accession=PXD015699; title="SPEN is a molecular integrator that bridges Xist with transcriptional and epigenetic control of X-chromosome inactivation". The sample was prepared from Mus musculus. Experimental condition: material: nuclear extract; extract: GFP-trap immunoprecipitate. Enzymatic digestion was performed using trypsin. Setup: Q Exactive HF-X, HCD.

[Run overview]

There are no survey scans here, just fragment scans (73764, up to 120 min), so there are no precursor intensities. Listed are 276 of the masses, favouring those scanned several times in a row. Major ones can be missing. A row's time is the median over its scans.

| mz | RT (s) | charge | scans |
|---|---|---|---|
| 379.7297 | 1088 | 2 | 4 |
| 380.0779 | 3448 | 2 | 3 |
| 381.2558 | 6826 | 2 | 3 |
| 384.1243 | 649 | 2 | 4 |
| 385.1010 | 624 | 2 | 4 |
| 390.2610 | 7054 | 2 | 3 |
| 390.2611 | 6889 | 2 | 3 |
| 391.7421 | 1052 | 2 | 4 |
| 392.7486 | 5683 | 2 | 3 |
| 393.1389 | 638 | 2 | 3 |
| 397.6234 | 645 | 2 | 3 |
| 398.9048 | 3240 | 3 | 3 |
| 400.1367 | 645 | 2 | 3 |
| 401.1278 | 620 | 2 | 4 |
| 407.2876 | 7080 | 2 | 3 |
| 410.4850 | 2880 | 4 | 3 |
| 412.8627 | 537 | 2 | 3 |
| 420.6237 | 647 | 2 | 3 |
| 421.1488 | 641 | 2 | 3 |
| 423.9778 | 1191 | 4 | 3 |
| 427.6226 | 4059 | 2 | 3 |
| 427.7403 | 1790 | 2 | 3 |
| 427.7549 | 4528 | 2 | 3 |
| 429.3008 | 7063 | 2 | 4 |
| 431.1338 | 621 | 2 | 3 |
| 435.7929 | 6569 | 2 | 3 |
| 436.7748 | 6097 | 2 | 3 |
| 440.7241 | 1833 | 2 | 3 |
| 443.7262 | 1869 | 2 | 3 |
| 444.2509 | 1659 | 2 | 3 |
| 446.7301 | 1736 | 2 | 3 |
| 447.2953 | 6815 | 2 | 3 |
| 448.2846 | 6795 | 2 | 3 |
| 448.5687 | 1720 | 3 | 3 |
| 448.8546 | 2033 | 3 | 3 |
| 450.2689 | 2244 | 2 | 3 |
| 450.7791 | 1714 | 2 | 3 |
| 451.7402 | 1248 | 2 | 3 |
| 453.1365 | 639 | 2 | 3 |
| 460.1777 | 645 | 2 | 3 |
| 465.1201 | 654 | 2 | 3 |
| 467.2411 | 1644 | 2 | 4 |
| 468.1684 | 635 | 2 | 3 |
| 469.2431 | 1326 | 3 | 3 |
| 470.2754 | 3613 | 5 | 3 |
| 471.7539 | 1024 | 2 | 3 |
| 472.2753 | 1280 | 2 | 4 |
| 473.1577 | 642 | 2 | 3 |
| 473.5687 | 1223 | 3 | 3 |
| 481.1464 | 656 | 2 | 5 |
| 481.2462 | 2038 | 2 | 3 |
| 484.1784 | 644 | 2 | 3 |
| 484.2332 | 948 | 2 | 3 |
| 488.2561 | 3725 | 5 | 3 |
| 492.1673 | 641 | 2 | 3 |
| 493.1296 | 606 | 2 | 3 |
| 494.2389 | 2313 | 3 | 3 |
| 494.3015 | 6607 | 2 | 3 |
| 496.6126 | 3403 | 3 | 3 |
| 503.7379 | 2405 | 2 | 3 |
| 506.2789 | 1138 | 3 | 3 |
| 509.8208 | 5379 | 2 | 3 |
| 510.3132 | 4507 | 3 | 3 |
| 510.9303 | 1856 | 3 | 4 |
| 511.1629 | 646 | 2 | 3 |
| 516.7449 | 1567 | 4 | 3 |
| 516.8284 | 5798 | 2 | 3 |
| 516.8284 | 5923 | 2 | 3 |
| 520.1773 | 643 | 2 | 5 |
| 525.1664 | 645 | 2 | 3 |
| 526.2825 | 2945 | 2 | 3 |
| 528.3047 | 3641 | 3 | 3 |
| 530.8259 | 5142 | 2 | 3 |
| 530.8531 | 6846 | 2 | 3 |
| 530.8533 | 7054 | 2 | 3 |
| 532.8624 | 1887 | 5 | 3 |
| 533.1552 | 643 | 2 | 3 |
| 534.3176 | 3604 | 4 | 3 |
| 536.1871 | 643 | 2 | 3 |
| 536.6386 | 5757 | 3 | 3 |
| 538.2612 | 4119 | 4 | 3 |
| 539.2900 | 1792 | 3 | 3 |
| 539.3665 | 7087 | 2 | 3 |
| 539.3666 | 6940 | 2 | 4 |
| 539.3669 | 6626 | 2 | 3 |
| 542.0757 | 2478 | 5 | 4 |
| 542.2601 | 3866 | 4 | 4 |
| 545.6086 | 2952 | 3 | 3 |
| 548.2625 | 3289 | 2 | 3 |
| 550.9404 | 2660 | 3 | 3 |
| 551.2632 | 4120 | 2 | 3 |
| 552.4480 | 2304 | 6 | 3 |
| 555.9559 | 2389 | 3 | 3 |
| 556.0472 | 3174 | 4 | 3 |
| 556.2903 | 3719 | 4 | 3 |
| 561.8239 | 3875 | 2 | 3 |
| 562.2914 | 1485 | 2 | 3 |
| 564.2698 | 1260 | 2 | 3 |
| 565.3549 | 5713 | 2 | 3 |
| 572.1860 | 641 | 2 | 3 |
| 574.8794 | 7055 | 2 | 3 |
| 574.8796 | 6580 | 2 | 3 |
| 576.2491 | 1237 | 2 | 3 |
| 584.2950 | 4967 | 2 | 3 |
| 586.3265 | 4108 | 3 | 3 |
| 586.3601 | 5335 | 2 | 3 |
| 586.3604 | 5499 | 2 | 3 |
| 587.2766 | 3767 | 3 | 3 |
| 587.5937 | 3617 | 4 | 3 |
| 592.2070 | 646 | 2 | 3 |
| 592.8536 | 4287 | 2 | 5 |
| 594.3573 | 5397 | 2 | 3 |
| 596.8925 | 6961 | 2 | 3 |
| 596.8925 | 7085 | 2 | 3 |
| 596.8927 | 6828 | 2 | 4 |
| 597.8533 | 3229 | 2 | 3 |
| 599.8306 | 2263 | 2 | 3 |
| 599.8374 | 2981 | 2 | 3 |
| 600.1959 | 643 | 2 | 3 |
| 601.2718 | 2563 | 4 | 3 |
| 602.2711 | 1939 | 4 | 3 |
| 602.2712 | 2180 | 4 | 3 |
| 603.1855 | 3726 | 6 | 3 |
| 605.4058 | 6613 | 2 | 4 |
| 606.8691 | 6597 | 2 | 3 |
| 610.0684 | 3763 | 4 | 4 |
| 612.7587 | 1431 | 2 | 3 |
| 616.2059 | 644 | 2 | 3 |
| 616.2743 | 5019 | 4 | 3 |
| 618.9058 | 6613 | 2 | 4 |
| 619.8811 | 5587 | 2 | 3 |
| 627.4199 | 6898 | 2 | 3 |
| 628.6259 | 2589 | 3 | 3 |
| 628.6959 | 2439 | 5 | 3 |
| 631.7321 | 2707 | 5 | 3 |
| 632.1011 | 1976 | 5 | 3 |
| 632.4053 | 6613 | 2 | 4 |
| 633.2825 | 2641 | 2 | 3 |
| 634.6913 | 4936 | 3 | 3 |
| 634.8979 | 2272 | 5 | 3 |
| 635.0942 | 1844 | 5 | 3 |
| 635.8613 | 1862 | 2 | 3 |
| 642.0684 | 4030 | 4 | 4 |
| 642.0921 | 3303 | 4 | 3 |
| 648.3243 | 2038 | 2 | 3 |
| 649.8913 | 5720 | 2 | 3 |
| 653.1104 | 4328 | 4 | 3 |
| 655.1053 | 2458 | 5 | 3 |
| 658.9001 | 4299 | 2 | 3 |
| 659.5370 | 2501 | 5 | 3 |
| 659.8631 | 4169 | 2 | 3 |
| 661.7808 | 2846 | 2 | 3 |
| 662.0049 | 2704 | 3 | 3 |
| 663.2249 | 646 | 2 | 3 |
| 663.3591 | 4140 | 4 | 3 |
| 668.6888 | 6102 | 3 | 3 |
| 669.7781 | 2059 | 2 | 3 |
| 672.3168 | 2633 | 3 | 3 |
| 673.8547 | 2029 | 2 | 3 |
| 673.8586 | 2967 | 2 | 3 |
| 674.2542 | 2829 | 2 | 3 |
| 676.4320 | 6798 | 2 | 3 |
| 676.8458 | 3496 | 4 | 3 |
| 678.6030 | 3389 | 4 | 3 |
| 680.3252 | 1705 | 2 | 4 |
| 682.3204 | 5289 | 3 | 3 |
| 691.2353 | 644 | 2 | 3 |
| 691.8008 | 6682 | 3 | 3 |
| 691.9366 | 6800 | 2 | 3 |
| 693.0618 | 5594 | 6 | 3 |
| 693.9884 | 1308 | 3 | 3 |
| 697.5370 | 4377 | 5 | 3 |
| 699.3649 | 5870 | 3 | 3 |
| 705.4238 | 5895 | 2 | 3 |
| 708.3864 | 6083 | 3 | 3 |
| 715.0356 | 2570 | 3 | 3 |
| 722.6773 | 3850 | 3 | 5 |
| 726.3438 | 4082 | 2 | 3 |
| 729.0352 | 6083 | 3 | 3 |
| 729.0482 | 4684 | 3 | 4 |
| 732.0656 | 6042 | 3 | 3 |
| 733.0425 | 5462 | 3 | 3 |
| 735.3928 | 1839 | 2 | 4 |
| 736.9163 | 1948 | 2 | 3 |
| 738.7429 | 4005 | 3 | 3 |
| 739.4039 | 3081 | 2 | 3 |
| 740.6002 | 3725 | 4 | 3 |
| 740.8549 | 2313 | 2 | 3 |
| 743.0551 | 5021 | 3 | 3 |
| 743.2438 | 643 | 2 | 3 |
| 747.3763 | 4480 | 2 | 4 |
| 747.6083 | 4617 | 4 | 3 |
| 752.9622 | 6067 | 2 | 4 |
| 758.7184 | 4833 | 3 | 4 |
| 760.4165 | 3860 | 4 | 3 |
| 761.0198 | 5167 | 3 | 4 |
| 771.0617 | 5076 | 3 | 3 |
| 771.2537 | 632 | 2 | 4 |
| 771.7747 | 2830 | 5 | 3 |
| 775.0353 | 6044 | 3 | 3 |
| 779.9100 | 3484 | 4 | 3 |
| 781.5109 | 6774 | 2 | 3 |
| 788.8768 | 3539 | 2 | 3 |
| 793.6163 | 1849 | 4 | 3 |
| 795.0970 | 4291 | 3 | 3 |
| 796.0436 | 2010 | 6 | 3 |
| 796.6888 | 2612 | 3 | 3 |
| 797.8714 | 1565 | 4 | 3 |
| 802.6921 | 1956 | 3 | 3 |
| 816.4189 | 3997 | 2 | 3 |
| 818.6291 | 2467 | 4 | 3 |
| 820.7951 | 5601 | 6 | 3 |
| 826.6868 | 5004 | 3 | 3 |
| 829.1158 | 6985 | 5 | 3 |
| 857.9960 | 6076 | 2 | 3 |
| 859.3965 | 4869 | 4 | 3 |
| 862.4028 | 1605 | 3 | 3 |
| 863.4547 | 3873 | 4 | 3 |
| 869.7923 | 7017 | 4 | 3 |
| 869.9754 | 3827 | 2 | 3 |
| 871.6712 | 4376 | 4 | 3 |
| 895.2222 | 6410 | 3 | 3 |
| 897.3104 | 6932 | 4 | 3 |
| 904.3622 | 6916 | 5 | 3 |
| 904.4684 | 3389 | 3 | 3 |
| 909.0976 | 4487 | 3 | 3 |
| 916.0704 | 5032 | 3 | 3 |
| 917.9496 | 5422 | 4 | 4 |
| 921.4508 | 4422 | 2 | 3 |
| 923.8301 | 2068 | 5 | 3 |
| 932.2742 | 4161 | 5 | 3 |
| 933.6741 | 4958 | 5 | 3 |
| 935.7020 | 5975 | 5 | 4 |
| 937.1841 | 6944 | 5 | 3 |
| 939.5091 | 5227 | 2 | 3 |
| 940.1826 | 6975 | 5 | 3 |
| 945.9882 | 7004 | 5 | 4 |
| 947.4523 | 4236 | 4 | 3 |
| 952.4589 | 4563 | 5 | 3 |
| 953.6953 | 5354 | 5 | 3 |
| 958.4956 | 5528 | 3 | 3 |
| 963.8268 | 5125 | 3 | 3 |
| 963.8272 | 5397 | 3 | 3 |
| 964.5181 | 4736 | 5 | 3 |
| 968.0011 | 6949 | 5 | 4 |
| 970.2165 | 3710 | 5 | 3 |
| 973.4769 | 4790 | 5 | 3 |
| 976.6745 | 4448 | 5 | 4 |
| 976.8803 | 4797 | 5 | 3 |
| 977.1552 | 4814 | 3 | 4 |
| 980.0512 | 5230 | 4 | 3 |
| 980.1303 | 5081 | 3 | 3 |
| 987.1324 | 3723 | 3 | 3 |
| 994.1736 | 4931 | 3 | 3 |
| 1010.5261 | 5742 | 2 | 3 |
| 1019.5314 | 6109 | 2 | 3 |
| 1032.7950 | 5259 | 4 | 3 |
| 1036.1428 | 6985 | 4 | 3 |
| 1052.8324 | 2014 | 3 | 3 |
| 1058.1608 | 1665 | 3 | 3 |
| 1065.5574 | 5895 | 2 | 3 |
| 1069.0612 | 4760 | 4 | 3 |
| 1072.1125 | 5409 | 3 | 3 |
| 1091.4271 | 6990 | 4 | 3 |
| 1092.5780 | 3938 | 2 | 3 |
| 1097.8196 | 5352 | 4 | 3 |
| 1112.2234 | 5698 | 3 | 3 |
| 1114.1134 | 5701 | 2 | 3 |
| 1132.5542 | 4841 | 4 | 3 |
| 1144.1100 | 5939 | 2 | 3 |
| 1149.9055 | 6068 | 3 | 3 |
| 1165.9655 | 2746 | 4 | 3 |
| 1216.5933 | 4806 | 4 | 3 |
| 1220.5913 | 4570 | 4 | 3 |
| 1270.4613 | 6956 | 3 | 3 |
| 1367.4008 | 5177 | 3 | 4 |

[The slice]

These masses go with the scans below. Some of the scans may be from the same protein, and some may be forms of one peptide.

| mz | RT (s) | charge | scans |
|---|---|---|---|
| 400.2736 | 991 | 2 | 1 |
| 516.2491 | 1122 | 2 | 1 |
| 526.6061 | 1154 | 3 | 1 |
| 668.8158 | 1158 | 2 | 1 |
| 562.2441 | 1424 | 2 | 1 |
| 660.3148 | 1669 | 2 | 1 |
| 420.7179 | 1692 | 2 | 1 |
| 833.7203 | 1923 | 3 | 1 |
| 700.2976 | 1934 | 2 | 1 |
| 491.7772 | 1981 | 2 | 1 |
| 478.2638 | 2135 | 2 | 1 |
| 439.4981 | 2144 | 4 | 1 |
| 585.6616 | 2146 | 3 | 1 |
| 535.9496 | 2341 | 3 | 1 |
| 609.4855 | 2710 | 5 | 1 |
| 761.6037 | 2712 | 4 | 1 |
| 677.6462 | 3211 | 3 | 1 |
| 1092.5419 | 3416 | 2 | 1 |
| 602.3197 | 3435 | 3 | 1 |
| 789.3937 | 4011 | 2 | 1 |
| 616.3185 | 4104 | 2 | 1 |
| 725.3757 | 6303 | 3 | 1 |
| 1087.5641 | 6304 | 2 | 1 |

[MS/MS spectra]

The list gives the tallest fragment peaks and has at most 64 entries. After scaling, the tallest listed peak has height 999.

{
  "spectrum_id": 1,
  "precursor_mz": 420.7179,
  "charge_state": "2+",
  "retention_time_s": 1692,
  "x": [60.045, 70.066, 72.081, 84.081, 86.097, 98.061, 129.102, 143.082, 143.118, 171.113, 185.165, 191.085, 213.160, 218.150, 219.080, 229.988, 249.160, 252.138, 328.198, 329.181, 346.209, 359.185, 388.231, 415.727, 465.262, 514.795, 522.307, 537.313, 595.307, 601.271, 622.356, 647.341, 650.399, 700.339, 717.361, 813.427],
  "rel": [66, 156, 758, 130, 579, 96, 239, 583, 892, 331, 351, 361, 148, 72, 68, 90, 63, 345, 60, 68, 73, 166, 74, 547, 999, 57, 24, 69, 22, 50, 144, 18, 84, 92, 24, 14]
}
Peptide: SMYIQAK
Match probability: 85%
From: BCLAF1 and THRAP3 family member 3 (Bclaf3, A2AG58)
Fragment annotation: 60.045 -> a1+, 84.081 -> Imm-K-NH3, 86.097 -> Imm-L/I, 129.102 -> y1-H2O+, 191.085 -> a2+, 218.150 -> y2+, 219.080 -> b2+, 328.198 -> y3-H2O+, 329.181 -> y3-NH3+, 346.209 -> y3+, 622.356 -> y5+

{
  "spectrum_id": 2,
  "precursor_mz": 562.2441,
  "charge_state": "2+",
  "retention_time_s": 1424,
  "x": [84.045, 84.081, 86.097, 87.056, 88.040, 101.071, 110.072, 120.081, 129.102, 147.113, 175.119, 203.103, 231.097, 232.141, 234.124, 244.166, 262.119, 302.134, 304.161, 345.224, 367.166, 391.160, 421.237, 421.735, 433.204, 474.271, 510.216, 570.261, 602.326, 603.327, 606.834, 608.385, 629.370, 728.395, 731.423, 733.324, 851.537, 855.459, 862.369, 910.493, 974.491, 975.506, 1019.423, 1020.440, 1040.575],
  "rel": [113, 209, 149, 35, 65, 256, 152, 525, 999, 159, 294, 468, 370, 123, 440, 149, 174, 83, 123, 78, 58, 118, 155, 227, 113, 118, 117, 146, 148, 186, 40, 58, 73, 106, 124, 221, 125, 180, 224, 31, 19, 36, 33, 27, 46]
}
Peptide: NFEYHEER
Match probability: 99%
From: BCLAF1 and THRAP3 family member 3 (Bclaf3, A2AG58)
Fragment annotation: 84.045 -> Imm-E-H2O, 87.056 -> a1+, 110.072 -> Imm-H, 120.081 -> Imm-F, 175.119 -> y1+, 234.124 -> a2+, 262.119 -> b2+, 304.161 -> y2+, 367.166 -> y5++, 391.160 -> b3+, 433.204 -> y3+, 570.261 -> y4+, 733.324 -> y5+, 862.369 -> y6+

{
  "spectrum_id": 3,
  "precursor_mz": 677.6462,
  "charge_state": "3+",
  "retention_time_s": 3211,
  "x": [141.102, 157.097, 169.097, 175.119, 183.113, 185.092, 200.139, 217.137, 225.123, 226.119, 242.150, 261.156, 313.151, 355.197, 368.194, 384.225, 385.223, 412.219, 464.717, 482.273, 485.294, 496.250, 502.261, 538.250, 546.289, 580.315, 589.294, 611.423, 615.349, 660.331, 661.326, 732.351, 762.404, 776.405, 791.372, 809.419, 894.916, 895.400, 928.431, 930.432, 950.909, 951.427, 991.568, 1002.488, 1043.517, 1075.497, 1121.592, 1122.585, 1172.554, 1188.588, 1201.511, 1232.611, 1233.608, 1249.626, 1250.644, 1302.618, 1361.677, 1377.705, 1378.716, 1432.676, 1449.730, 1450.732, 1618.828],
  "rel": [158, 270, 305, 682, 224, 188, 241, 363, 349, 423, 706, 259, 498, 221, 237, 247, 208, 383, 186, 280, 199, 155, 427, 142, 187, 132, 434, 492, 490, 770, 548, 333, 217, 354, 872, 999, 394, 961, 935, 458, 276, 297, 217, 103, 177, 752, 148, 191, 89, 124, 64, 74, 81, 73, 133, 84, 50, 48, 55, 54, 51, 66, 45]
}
Peptide: LQNEDENIFHMASPTER
Match probability: 99%
From: BCLAF1 and THRAP3 family member 3 (Bclaf3, A2AG58)
Fragment annotation: 157.097 -> int. SP-CO, 175.119 -> y1+, 185.092 -> int. SP, 225.123 -> b2-NH3+, 242.150 -> b2+, 464.717 -> y8++, 502.261 -> y4+, 538.250 -> y9++, 589.294 -> y5+, 660.331 -> y6+, 791.372 -> y7+, 895.400 -> y15++, 928.431 -> y8+, 950.909 -> y16-NH3++, 1075.497 -> y9+, 1188.588 -> y10+, 1302.618 -> y11+
Likely interfering peptide: MLAEREEALEEADELER (3+), giving 546.289 -> y4+, 732.351 -> y6+, 930.432 -> b8+, 1043.517 -> b9+, 1172.554 -> b10+

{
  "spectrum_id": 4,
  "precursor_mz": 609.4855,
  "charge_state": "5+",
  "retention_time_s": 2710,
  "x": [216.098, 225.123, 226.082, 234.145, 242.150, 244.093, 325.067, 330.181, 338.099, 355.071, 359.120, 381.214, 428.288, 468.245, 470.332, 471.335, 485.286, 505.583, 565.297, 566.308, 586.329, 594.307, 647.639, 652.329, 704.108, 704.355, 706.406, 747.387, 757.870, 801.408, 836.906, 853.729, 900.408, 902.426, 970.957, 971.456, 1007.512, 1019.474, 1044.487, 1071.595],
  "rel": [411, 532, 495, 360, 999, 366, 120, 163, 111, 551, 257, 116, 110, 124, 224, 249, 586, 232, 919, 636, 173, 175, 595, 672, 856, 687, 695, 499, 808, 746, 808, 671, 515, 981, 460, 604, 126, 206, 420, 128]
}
Relative to scan 3, the neutral mass is about 1012.47 Da heavier. Recurring here: scan 3's b2+. Moved by the same mass, divided by the ion's charge: that scan's y8++ to 970.957 (y17++ here), y9++ to 1044.487 (y18++ here).
Peptide: LQNEDENIFHMASPTERNHQSPSFSK
Match probability: 99%
From: BCLAF1 and THRAP3 family member 3 (Bclaf3, A2AG58)
Fragment annotation: 216.098 -> int. QS, 225.123 -> b2-NH3+, 226.082 -> int. NE-H2O, 234.145 -> y2+, 242.150 -> b2+, 244.093 -> int. NE, 359.120 -> int. NED, 381.214 -> y3+, 468.245 -> y4+, 505.583 -> y13+++, 565.297 -> y5+, 647.639 -> y17+++, 652.329 -> y6+, 757.870 -> y13++, 836.906 -> y15++, 853.729 -> y22+++, 902.426 -> y16++, 970.957 -> y17++, 971.456 -> y17++ M+1, 1044.487 -> y18++

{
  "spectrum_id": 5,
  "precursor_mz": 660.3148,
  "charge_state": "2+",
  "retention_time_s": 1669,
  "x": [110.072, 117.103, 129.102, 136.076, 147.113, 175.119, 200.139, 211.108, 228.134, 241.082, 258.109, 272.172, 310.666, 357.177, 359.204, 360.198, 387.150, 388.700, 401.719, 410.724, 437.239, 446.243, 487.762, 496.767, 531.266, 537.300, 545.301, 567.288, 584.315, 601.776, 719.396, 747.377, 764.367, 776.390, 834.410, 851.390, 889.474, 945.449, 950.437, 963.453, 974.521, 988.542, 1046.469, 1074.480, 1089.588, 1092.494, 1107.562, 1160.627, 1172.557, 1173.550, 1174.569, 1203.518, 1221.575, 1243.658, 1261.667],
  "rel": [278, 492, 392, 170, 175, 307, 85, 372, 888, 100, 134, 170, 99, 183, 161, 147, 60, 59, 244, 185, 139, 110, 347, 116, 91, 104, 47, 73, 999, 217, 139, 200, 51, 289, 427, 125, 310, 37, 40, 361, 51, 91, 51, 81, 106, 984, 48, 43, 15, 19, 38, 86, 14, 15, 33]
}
Peptide: VQEESYPQSPR
Match probability: 99%
From: BCLAF1 and THRAP3 family member 3 (Bclaf3, A2AG58)
Fragment annotation: 136.076 -> Imm-Y, 175.119 -> y1+, 200.139 -> a2+, 211.108 -> b2-NH3+, 228.134 -> b2+, 258.109 -> int. QE, 272.172 -> y2+, 357.177 -> b3+, 359.204 -> y3+, 387.150 -> int. QEE, 567.288 -> y5-NH3+, 584.315 -> y5+, 601.776 -> y10-H2O++, 747.377 -> y6+, 834.410 -> y7+, 945.449 -> y8-H2O+, 963.453 -> y8+, 1074.480 -> y9-H2O+, 1092.494 -> y9+, 1203.518 -> y10-NH3+
Likely interfering peptide: HRASPAVTATVLSQEKER (3+), giving 719.396 -> b7+, 776.390 -> y6+, 889.474 -> y7+, 988.542 -> y8+, 1089.588 -> y9+, 1160.627 -> y10+, 1261.667 -> y11+

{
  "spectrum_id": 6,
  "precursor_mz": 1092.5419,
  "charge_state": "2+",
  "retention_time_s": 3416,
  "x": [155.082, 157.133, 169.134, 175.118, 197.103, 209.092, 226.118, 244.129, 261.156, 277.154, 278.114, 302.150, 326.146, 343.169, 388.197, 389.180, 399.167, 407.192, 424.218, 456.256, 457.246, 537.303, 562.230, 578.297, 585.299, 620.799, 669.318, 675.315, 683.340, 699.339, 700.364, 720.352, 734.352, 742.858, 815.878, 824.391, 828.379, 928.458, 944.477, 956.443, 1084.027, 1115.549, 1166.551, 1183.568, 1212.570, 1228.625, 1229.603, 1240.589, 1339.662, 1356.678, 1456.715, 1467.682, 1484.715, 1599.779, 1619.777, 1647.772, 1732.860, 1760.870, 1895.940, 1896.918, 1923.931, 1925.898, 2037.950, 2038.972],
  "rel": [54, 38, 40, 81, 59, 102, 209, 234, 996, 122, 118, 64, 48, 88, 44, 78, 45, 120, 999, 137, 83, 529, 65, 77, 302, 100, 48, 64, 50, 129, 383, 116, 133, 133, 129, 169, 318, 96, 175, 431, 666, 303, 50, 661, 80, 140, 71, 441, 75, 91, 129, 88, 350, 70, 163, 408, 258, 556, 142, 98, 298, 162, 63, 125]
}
Peptide: GREIENEQINGPFYLYNK
Match probability: 99%
From: BCLAF1 and THRAP3 family member 3 (Bclaf3, A2AG58)
Fragment annotation: 155.082 -> int. GP, 197.103 -> b2-NH3+, 244.129 -> y2-NH3+, 261.156 -> y2+, 277.154 -> int. YL, 278.114 -> int. YN, 302.150 -> int. GPF, 326.146 -> b3-NH3+, 343.169 -> b3+, 407.192 -> y3-NH3+, 424.218 -> y3+, 456.256 -> b4+, 537.303 -> y4+, 585.299 -> b5+, 620.799 -> b11++, 669.318 -> b12++, 683.340 -> y5-NH3+, 699.339 -> b6+, 700.364 -> y5+, 734.352 -> b13-NH3++, 742.858 -> b13++, 815.878 -> b14-NH3++, 824.391 -> b14++, 828.379 -> b7+, 944.477 -> y7+, 956.443 -> b8+, 1084.027 -> precursor-NH3++, 1115.549 -> y9+, 1166.551 -> b10-NH3+, 1183.568 -> b10+, 1228.625 -> y10+, 1240.589 -> b11+, 1339.662 -> y11-NH3+, 1356.678 -> y11+, 1456.715 -> a13+, 1467.682 -> b13-NH3+, 1484.715 -> b13+, 1599.779 -> y13+, 1619.777 -> a14+, 1647.772 -> b14+, 1732.860 -> a15+, 1760.870 -> b15+, 1923.931 -> b16+, 2037.950 -> b17+

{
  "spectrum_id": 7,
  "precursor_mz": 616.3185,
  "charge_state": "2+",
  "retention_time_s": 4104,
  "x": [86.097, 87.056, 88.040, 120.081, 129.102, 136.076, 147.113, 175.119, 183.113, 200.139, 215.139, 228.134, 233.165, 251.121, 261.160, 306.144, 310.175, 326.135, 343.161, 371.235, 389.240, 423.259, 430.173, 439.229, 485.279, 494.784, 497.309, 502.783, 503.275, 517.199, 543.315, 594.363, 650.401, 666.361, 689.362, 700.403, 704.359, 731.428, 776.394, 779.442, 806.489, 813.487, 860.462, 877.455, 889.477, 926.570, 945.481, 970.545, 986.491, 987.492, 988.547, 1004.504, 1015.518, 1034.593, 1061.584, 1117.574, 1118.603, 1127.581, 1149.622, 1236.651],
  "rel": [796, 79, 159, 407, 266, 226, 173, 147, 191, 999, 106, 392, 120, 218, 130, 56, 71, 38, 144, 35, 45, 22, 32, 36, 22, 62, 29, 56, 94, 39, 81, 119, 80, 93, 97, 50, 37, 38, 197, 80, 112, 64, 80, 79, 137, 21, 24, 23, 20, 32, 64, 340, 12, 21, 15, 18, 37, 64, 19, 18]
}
Peptide: NLDLSWNELK
Match probability: 99%
From: Nuclear pore complex protein Nup160 (Nup160, Q9Z0W3)
Fragment annotation: 86.097 -> Imm-L/I, 87.056 -> a1+, 88.040 -> Imm-D, 129.102 -> y1-H2O+, 147.113 -> y1+, 200.139 -> a2+, 228.134 -> b2+, 326.135 -> b3-NH3+, 343.161 -> b3+, 389.240 -> y3+, 430.173 -> int. WNE, 689.362 -> y5+, 776.394 -> y6+, 889.477 -> y7+, 986.491 -> y8-H2O+, 1004.504 -> y8+
Likely interfering peptide: MFYGNSDDIGVFLSKR (3+), giving 175.119 -> y1+, 650.401 -> y5+, 806.489 -> y7+, 1034.593 -> y9+, 1149.622 -> y10+, 1236.651 -> y11+

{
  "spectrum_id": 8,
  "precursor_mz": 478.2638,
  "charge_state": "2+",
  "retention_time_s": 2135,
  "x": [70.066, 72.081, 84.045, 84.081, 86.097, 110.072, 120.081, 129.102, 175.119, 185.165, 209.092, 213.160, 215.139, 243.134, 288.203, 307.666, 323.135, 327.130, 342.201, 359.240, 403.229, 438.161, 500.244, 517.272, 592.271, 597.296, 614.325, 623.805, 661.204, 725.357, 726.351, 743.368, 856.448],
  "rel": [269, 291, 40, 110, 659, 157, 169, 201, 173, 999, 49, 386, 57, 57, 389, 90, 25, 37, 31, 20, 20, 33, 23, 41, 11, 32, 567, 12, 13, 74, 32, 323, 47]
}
Peptide: VIEPNDLR
Match probability: 99%
From: BCLAF1 and THRAP3 family member 3 (Bclaf3, A2AG58)
Fragment annotation: 70.066 -> Imm-P, 72.081 -> Imm-V, 84.045 -> Imm-E-H2O, 86.097 -> Imm-L/I, 175.119 -> y1+, 185.165 -> a2+, 213.160 -> b2+, 215.139 -> int. IE-CO, 243.134 -> int. IE, 288.203 -> y2+, 307.666 -> y5++, 327.130 -> int. PND, 342.201 -> b3+, 403.229 -> y3+, 500.244 -> y4-NH3+, 517.272 -> y4+, 597.296 -> y5-NH3+, 614.325 -> y5+, 725.357 -> y6-H2O+, 743.368 -> y6+, 856.448 -> y7+

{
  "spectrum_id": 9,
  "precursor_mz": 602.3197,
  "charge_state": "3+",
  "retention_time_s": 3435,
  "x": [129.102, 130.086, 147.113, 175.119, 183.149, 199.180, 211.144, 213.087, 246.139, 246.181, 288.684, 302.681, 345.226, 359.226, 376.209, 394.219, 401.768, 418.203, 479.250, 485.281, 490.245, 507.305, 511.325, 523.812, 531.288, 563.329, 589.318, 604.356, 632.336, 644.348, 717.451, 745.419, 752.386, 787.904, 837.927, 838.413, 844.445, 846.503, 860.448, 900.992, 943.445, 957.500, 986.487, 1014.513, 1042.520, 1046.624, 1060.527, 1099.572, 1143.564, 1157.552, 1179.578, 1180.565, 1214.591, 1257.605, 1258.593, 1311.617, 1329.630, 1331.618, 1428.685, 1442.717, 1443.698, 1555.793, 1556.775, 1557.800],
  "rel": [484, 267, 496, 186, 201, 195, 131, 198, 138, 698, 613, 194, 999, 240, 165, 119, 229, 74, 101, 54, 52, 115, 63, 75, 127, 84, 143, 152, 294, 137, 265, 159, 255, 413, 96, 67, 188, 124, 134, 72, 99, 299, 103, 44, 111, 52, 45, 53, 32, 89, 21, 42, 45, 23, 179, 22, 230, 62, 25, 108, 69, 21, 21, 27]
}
Peptide: VKADSFVTPDITLNER
Match probability: 90%
From: BCLAF1 and THRAP3 family member 3 (Bclaf3, A2AG58)
Fragment annotation: 175.119 -> y1+, 211.144 -> b2-NH3+, 418.203 -> y3+, 479.250 -> y8++, 531.288 -> y4+, 632.336 -> y5+, 745.419 -> y6+, 844.445 -> y15-H2O++, 860.448 -> y7+, 957.500 -> y8+, 1042.520 -> b10-H2O+, 1060.527 -> b10+

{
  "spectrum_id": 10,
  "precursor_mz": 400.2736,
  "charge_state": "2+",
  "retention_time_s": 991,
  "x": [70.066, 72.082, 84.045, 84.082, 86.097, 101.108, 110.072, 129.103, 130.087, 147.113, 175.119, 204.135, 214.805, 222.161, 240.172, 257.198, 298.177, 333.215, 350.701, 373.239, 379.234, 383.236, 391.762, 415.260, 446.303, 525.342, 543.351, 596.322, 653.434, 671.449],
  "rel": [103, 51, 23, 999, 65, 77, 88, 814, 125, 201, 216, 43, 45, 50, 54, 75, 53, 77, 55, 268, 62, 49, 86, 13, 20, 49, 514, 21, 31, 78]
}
Peptide: KKPLSVK
Match probability: 99%
From: BCLAF1 and THRAP3 family member 3 (Bclaf3, A2AG58)
Fragment annotation: 70.066 -> Imm-P, 72.082 -> Imm-V, 84.082 -> Imm-K-NH3, 86.097 -> Imm-L/I, 101.108 -> a1+, 129.103 -> y1-H2O+, 130.087 -> y1-NH3+, 147.113 -> y1+, 240.172 -> b2-NH3+, 257.198 -> b2+, 298.177 -> int. PLS, 333.215 -> y3+, 391.762 -> precursor-NH3++, 446.303 -> y4+, 525.342 -> y5-H2O+, 543.351 -> y5+, 653.434 -> b6+, 671.449 -> y6+

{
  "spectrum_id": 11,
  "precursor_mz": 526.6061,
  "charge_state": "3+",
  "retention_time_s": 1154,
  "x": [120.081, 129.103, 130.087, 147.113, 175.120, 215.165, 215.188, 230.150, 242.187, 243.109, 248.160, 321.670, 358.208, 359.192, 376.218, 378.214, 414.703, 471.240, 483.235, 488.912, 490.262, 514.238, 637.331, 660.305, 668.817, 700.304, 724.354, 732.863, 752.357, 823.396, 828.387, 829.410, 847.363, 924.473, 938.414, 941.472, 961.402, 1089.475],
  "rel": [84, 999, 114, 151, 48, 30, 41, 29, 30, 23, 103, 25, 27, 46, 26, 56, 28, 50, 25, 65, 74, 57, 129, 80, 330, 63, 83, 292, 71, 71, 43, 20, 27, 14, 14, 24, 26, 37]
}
Peptide: IKNRQDADFNQTK
Match probability: 99%
From: BCLAF1 and THRAP3 family member 3 (Bclaf3, A2AG58)
Fragment annotation: 120.081 -> Imm-F, 129.103 -> y1-H2O+, 130.087 -> y1-NH3+, 147.113 -> y1+, 230.150 -> y2-H2O+, 242.187 -> b2+, 243.109 -> int. NQ, 248.160 -> y2+, 358.208 -> y3-H2O+, 359.192 -> y3-NH3+, 376.218 -> y3+, 378.214 -> b6++, 471.240 -> b8++, 488.912 -> y12+++, 490.262 -> y4+, 514.238 -> int. NRQD, 637.331 -> y5+, 660.305 -> y11-NH3++, 668.817 -> y11++, 724.354 -> y12-NH3++, 732.863 -> y12++, 752.357 -> y6+, 823.396 -> y7+, 938.414 -> y8+, 941.472 -> b8+

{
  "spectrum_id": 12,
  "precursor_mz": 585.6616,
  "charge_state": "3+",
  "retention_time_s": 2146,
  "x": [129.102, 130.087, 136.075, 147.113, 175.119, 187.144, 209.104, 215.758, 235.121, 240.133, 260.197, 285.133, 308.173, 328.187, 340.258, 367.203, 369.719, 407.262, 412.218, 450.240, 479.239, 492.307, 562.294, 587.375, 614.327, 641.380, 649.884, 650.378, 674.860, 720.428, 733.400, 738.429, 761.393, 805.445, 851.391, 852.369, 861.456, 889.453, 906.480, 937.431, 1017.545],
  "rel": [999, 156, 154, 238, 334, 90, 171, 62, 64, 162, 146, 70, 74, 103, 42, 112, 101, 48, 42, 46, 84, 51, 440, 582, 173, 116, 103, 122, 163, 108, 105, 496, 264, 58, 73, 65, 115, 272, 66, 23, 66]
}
Peptide: TIRADGFQKPPHFIK
Match probability: 99%
From: BCLAF1 and THRAP3 family member 3 (Bclaf3, A2AG58)
Fragment annotation: 129.102 -> y1-H2O+, 130.087 -> y1-NH3+, 147.113 -> y1+, 187.144 -> a2+, 260.197 -> y2+, 369.719 -> y6++, 407.262 -> y3+, 479.239 -> int. PPHF, 614.327 -> b6+, 641.380 -> y5+, 674.860 -> b12++, 733.400 -> a7+, 738.429 -> y6+, 761.393 -> b7+, 861.456 -> a8+, 889.453 -> b8+, 1017.545 -> b9+

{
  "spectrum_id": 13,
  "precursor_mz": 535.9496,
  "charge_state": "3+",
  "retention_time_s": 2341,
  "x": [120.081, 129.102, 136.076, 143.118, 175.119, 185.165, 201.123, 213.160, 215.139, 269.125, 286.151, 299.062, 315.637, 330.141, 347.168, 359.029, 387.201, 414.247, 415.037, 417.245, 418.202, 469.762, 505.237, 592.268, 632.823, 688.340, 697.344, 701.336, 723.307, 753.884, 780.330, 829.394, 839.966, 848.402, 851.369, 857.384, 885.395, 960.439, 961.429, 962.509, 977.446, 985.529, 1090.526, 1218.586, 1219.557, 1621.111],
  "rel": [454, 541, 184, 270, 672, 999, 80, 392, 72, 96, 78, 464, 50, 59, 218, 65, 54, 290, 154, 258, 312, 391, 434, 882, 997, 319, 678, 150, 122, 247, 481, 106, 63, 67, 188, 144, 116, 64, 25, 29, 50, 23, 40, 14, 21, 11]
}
Relative to scan 8, the neutral mass is about 650.31 Da heavier. Shared peaks include scan 8's b2+ and y1+. Shifted by that mass, divided by the ion's charge: scan 8's y5++ to 632.823 (y10++ here).
Peptide: VIEPNDLRHDIER
Match probability: 99%
From: BCLAF1 and THRAP3 family member 3 (Bclaf3, A2AG58)
Fragment annotation: 175.119 -> y1+, 185.165 -> a2+, 213.160 -> b2+, 286.151 -> y2-H2O+, 417.245 -> y3+, 469.762 -> y7++, 632.823 -> y10++, 688.340 -> y11-H2O++, 697.344 -> y11++, 753.884 -> y12++

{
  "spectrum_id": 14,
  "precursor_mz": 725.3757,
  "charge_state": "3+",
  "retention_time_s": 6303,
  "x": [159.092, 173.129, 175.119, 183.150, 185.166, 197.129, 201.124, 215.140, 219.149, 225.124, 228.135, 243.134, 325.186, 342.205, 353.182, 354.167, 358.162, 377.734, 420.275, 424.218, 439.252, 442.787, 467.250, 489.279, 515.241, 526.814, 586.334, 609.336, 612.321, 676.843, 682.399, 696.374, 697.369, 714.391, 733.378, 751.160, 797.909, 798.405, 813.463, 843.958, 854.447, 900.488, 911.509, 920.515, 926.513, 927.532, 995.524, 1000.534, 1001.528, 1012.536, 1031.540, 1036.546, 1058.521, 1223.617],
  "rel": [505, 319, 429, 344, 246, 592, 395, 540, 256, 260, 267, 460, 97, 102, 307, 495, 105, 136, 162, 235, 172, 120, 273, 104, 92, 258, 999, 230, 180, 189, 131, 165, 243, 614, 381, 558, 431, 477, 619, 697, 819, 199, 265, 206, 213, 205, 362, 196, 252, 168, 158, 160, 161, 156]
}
Peptide: (-17.03)-QIEILELEDLEKEYSLAR
Match probability: 99%
From: Nuclear pore complex protein Nup160 (Nup160, Q9Z0W3)
Fragment annotation: 175.119 -> y1+, 197.129 -> a2+, 225.124 -> b2+, 354.167 -> b3+, 358.162 -> int. LED, 467.250 -> b4+, 609.336 -> y5+, 612.321 -> y10++, 676.843 -> y11++, 733.378 -> y12++, 797.909 -> y13++, 798.405 -> y13++ M+1, 854.447 -> y14++, 995.524 -> y8+, 1223.617 -> y10+

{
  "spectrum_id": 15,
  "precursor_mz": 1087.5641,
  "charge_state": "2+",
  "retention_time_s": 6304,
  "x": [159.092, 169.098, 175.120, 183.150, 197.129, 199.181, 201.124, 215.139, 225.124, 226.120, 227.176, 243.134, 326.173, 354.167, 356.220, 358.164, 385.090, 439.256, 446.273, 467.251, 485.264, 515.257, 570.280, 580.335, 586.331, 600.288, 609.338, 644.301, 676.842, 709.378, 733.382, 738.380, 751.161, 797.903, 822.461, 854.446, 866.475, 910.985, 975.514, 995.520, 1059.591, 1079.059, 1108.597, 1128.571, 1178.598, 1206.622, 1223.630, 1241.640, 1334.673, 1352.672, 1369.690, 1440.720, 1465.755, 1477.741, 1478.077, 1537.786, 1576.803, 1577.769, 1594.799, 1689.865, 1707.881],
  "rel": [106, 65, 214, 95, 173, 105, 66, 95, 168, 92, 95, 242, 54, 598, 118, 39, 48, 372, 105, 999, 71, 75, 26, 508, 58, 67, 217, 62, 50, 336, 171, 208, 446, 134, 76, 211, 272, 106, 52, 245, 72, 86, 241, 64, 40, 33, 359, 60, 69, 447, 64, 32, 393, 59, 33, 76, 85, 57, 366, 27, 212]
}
Same neutral mass as scan 14, at another charge and at about the same time. Shared peaks include that scan's y1+, y5+, y8+, y10+, y11++, y12++, y13++ and y14++.
Peptide: (-17.03)-QIEILELEDLEKEYSLAR
Match probability: 99%
From: Nuclear pore complex protein Nup160 (Nup160, Q9Z0W3)
Fragment annotation: 175.120 -> y1+, 197.129 -> a2+, 199.181 -> int. IL-CO, 201.124 -> int. SL, 215.139 -> int. IE-CO, 225.124 -> b2+, 227.176 -> int. IL, 243.134 -> int. IE, 326.173 -> a3+, 354.167 -> b3+, 356.220 -> int. IEI, 358.164 -> int. LED, 439.256 -> a4+, 446.273 -> y4+, 467.251 -> b4+, 485.264 -> int. EILE, 580.335 -> b5+, 609.338 -> y5+, 676.842 -> y11++, 709.378 -> b6+, 733.382 -> y12++, 738.380 -> y6+, 797.903 -> y13++, 822.461 -> b7+, 854.446 -> y14++, 866.475 -> y7+, 910.985 -> y15++, 975.514 -> y16++, 995.520 -> y8+, 1079.059 -> precursor-NH3++, 1108.597 -> y9+, 1223.630 -> y10+, 1334.673 -> y11-H2O+, 1352.672 -> y11+, 1465.755 -> y12+, 1577.769 -> y13-NH3+, 1594.799 -> y13+, 1689.865 -> y14-H2O+, 1707.881 -> y14+

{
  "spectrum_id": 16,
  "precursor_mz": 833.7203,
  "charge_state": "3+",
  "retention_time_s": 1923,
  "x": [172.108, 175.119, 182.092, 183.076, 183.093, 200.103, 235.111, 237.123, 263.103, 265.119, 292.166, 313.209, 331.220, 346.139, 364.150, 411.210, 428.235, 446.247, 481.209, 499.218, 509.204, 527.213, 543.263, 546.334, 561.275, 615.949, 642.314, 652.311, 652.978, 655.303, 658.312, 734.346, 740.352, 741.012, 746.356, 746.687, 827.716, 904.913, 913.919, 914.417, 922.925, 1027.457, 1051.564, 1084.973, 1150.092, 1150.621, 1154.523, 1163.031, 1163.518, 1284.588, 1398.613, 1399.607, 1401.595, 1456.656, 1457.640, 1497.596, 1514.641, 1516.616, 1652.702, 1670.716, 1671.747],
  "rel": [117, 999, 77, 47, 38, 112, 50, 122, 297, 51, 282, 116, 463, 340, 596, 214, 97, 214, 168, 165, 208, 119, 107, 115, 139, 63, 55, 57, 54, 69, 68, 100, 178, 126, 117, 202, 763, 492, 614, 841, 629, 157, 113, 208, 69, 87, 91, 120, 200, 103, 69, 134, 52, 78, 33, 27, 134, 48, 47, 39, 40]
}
Peptide: FDTYKPHQEYFPGRGDDDRR
Match probability: 90%
From: BCLAF1 and THRAP3 family member 3 (Bclaf3, A2AG58)
Fragment annotation: 175.119 -> y1+, 237.123 -> int. TY-CO, 263.103 -> b2+, 265.119 -> int. TY, 292.166 -> int. YK, 313.209 -> y2-H2O+, 331.220 -> y2+, 346.139 -> b3-H2O+, 364.150 -> b3+, 428.235 -> y3-H2O+, 446.247 -> y3+, 499.218 -> a4+, 509.204 -> b4-H2O+, 527.213 -> b4+, 543.263 -> y4-H2O+, 561.275 -> y4+, 655.303 -> b5+, 734.346 -> b6-H2O+, 746.356 -> y18+++, 746.687 -> y18+++ M+1, 827.716 -> precursor-H2O+++, 913.919 -> y15-H2O++, 914.417 -> y15-NH3++, 922.925 -> y15++, 1027.457 -> b17++, 1084.973 -> b18++, 1163.031 -> b19++, 1456.656 -> b11+

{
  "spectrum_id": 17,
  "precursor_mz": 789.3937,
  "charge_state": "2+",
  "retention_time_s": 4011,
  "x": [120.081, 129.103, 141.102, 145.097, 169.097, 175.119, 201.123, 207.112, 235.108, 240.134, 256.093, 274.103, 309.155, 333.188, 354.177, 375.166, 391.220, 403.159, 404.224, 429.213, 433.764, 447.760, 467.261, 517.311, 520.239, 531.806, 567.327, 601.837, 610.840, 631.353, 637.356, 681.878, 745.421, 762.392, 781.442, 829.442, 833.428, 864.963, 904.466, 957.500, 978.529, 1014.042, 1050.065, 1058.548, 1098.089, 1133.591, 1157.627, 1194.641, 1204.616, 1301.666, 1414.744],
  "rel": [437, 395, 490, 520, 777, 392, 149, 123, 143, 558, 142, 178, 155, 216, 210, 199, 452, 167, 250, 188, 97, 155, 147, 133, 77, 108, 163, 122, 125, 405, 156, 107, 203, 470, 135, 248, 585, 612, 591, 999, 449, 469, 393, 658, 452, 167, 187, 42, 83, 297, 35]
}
Compared with scan 9, the neutral mass is about 227.16 Da lighter. Recurring here: that scan's y1+, y6+ and y8+.
Peptide: ADSFVTPDITLNER
Match probability: 90%
From: BCLAF1 and THRAP3 family member 3 (Bclaf3, A2AG58)
Fragment annotation: 120.081 -> Imm-F, 175.119 -> y1+, 256.093 -> b3-H2O+, 274.103 -> b3+, 403.159 -> b4-H2O+, 520.239 -> b5+, 745.421 -> y6+, 957.500 -> y8+, 1058.548 -> y9+, 1157.627 -> y10+
Likely interfering peptide: TAPAANLASRIPAASAAAMNLASAR (3+), giving 333.188 -> y3+, 404.224 -> y4+, 517.311 -> y5+, 631.353 -> y6+, 762.392 -> y7+, 833.428 -> y8+, 904.466 -> y9+, 1204.616 -> y13+, 1301.666 -> y14+, 1414.744 -> y15+

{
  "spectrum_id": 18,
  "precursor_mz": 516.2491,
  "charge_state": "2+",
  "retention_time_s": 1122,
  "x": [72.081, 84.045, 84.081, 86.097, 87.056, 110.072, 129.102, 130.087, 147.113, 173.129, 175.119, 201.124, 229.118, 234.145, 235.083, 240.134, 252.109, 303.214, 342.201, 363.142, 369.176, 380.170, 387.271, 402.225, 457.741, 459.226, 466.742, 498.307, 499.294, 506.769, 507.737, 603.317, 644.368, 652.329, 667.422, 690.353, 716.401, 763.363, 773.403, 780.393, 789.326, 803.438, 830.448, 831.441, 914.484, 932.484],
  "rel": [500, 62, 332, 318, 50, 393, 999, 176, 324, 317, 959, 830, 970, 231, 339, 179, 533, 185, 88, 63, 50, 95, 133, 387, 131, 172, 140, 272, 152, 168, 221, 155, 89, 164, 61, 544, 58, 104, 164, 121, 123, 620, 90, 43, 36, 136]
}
Peptide: NHQSPSFSK
Match probability: 99%
From: BCLAF1 and THRAP3 family member 3 (Bclaf3, A2AG58)
Fragment annotation: 84.045 -> Imm-Q-NH3, 84.081 -> Imm-K-NH3, 87.056 -> a1+, 110.072 -> Imm-H, 129.102 -> y1-H2O+, 130.087 -> y1-NH3+, 147.113 -> y1+, 234.145 -> y2+, 235.083 -> b2-NH3+, 252.109 -> b2+, 363.142 -> b3-NH3+, 380.170 -> b3+, 459.226 -> y8++, 507.737 -> precursor-NH3++, 652.329 -> y6+, 763.363 -> y7-NH3+, 780.393 -> y7+

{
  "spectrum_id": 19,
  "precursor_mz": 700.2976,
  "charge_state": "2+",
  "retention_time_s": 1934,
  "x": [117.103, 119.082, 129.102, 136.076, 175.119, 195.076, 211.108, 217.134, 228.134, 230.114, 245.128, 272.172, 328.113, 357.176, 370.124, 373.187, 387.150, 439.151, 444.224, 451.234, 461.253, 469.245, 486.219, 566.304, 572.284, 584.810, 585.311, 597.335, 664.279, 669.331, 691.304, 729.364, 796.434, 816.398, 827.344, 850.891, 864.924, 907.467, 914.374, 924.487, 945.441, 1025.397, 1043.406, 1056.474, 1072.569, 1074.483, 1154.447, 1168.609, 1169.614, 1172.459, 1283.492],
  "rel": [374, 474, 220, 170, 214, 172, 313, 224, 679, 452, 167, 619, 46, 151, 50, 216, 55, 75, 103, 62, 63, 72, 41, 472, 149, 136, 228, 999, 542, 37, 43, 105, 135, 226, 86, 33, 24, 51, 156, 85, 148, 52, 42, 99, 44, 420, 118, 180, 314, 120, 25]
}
Relative to scan 5, the neutral mass is about 79.97 Da heavier. Shared peaks include that scan's b2+, b3+, y1+ and y2+. Moved by the same mass: that scan's y5+ to 664.279, y6+ to 827.344, y7+ to 914.374, y9+ to 1172.459.
Peptide: VQEESYPQS(+79.97)PR
Match probability: 98%
From: BCLAF1 and THRAP3 family member 3 (Bclaf3, A2AG58)
Fragment annotation: 136.076 -> Imm-Y, 175.119 -> y1+, 211.108 -> b2-NH3+, 228.134 -> b2+, 272.172 -> y2+, 357.176 -> b3+, 387.150 -> int. QEE, 486.219 -> b4+, 566.304 -> y5-H3PO4+, 664.279 -> y5+, 729.364 -> y6-H3PO4+, 816.398 -> y7-H3PO4+, 827.344 -> y6+, 914.374 -> y7+, 945.441 -> y8-H3PO4+, 1074.483 -> y9-H3PO4+, 1154.447 -> y9-H2O+, 1172.459 -> y9+, 1283.492 -> y10-NH3+

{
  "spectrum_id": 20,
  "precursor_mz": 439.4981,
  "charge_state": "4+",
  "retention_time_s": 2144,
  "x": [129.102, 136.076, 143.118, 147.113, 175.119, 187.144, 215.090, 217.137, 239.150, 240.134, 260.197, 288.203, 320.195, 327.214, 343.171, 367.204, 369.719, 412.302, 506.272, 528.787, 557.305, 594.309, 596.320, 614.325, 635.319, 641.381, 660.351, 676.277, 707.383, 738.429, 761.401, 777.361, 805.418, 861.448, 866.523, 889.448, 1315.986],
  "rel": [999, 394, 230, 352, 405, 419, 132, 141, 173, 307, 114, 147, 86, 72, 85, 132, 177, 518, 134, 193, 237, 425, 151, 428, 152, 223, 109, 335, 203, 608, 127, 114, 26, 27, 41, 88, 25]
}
The same neutral mass as scan 12, at another charge and at about the same time. Shared peaks include scan 12's b6+, b7+, b8+, y1+, y2+, y5+, y6+ and y6++.
Peptide: TIRADGFQKPPHFIK
Match probability: 99%
From: BCLAF1 and THRAP3 family member 3 (Bclaf3, A2AG58)
Fragment annotation: 129.102 -> y1-H2O+, 147.113 -> y1+, 187.144 -> a2+, 260.197 -> y2+, 343.171 -> int. RAD, 369.719 -> y6++, 557.305 -> b5+, 596.320 -> b6-H2O+, 614.325 -> b6+, 641.381 -> y5+, 738.429 -> y6+, 761.401 -> b7+, 866.523 -> y7+, 889.448 -> b8+

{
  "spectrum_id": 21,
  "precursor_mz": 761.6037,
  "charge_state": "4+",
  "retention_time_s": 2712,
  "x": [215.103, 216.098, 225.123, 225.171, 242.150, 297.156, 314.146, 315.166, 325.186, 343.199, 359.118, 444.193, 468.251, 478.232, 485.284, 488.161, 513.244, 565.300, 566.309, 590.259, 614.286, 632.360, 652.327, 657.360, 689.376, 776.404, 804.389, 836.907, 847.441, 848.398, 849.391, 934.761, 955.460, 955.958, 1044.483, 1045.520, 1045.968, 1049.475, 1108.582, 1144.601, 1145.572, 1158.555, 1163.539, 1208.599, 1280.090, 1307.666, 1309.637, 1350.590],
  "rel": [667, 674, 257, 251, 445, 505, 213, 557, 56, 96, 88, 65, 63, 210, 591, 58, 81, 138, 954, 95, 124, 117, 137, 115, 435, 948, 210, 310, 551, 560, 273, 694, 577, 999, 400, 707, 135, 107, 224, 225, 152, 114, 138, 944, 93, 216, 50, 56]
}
Same neutral mass as scan 4, at another charge and at about the same time. Shared peaks include scan 4's b2+, y4+, y5+, y6+, y15++ and y18++.
Peptide: LQNEDENIFHMASPTERNHQSPSFSK
Match probability: 90%
From: BCLAF1 and THRAP3 family member 3 (Bclaf3, A2AG58)
Fragment annotation: 225.123 -> b2-NH3+, 242.150 -> b2+, 468.251 -> y4+, 565.300 -> y5+, 652.327 -> y6+, 836.907 -> y15++, 934.761 -> y24+++, 1044.483 -> y18++, 1280.090 -> y22++

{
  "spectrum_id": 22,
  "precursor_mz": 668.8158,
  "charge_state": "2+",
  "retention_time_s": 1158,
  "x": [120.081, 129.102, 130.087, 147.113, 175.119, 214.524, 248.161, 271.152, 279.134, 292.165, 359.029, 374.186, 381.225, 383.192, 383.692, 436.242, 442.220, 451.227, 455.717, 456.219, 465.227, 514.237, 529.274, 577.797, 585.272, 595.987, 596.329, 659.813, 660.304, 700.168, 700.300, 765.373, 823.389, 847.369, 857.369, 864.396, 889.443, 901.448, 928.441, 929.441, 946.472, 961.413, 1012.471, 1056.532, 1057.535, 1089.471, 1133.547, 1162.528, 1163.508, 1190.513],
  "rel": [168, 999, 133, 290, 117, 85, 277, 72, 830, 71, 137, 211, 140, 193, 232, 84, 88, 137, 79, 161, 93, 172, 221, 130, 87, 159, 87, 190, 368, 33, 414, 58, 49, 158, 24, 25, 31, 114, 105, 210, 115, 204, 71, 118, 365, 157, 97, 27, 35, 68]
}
Relative to scan 11, the neutral mass is about 241.18 Da lighter. Recurring here: scan 11's y1+, y2+ and y7+. Moved by the same mass: scan 11's b8+ to 700.300 (b6+ here).
Peptide: NRQDADFNQTK
Match probability: 99%
From: BCLAF1 and THRAP3 family member 3 (Bclaf3, A2AG58)
Fragment annotation: 120.081 -> Imm-F, 129.102 -> y1-H2O+, 130.087 -> y1-NH3+, 147.113 -> y1+, 248.161 -> y2+, 271.152 -> b2+, 514.237 -> b4+, 585.272 -> b5+, 659.813 -> precursor-H2O++, 660.304 -> precursor-NH3++, 700.300 -> b6+, 823.389 -> y7+, 847.369 -> b7+, 961.413 -> b8+, 1089.471 -> b9+, 1162.528 -> a10+, 1190.513 -> b10+

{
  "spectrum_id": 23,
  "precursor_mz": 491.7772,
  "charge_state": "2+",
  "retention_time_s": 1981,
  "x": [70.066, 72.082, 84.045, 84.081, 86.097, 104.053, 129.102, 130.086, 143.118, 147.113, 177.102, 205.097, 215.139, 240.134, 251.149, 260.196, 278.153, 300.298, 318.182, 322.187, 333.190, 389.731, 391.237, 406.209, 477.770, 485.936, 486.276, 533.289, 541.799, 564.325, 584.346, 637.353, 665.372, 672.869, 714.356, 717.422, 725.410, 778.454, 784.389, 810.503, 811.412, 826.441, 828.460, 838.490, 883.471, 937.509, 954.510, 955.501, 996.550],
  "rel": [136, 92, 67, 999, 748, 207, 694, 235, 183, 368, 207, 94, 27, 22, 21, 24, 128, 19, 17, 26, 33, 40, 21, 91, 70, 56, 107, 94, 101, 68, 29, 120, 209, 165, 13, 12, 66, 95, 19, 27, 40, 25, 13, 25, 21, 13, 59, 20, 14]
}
Peptide: GFITNKFR
Match probability: 95%
From: BCLAF1 and THRAP3 family member 3 (Bclaf3, A2AG58)
Fragment annotation: 84.081 -> Imm-K-NH3, 86.097 -> Imm-L/I, 177.102 -> a2+, 205.097 -> b2+, 318.182 -> b3+, 322.187 -> y2+, 333.190 -> y5++, 389.731 -> y6++, 564.325 -> y4+, 665.372 -> y5+, 778.454 -> y6+

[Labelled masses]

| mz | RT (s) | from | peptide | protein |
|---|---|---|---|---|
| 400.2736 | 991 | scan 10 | KKPLSVK | Bclaf3 |
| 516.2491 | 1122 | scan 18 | NHQSPSFSK | Bclaf3 |
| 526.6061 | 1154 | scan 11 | IKNRQDADFNQTK | Bclaf3 |
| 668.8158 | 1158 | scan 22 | NRQDADFNQTK | Bclaf3 |
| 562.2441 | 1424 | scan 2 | NFEYHEER | Bclaf3 |
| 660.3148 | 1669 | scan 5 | VQEESYPQSPR | Bclaf3 |
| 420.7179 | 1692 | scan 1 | SMYIQAK | Bclaf3 |
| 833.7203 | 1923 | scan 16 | FDTYKPHQEYFPGRGDDDRR | Bclaf3 |
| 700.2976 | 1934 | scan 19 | VQEESYPQS(+79.97)PR | Bclaf3 |
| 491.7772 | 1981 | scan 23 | GFITNKFR | Bclaf3 |
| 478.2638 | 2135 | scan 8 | VIEPNDLR | Bclaf3 |
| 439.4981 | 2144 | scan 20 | TIRADGFQKPPHFIK | Bclaf3 |
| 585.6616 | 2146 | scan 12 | TIRADGFQKPPHFIK | Bclaf3 |
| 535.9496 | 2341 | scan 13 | VIEPNDLRHDIER | Bclaf3 |
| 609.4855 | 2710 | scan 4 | LQNEDENIFHMASPTERNHQSPSFSK | Bclaf3 |
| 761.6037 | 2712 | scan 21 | LQNEDENIFHMASPTERNHQSPSFSK | Bclaf3 |
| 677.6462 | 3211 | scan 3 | LQNEDENIFHMASPTER | Bclaf3 |
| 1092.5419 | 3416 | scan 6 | GREIENEQINGPFYLYNK | Bclaf3 |
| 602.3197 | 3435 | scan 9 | VKADSFVTPDITLNER | Bclaf3 |
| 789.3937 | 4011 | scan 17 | ADSFVTPDITLNER | Bclaf3 |
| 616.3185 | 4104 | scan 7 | NLDLSWNELK | Nup160 |
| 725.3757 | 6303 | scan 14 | (-17.03)-QIEILELEDLEKEYSLAR | Nup160 |
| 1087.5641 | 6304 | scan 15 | (-17.03)-QIEILELEDLEKEYSLAR | Nup160 |

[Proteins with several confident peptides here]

- Scans 1, 2, 3, 4, 5, 6, 8, 9, 10, 11, 12, 13, 16, 17, 18, 19, 20, 21, 22 and 23: 17 peptides of BCLAF1 and THRAP3 family member 3 (Bclaf3, A2AG58). These scans cover residues 22-29, 89-108, 197-207, 348-365, 423-429, 496-511, 515-527, 562-574, 580-605, 608-622, 685-691 and 702-709 of its 752 residues.
- Scans 7, 14 and 15: 2 peptides of Nuclear pore complex protein Nup160 (Nup160, Q9Z0W3). These scans cover residues 452-461 and 1140-1157 of its 1402 residues.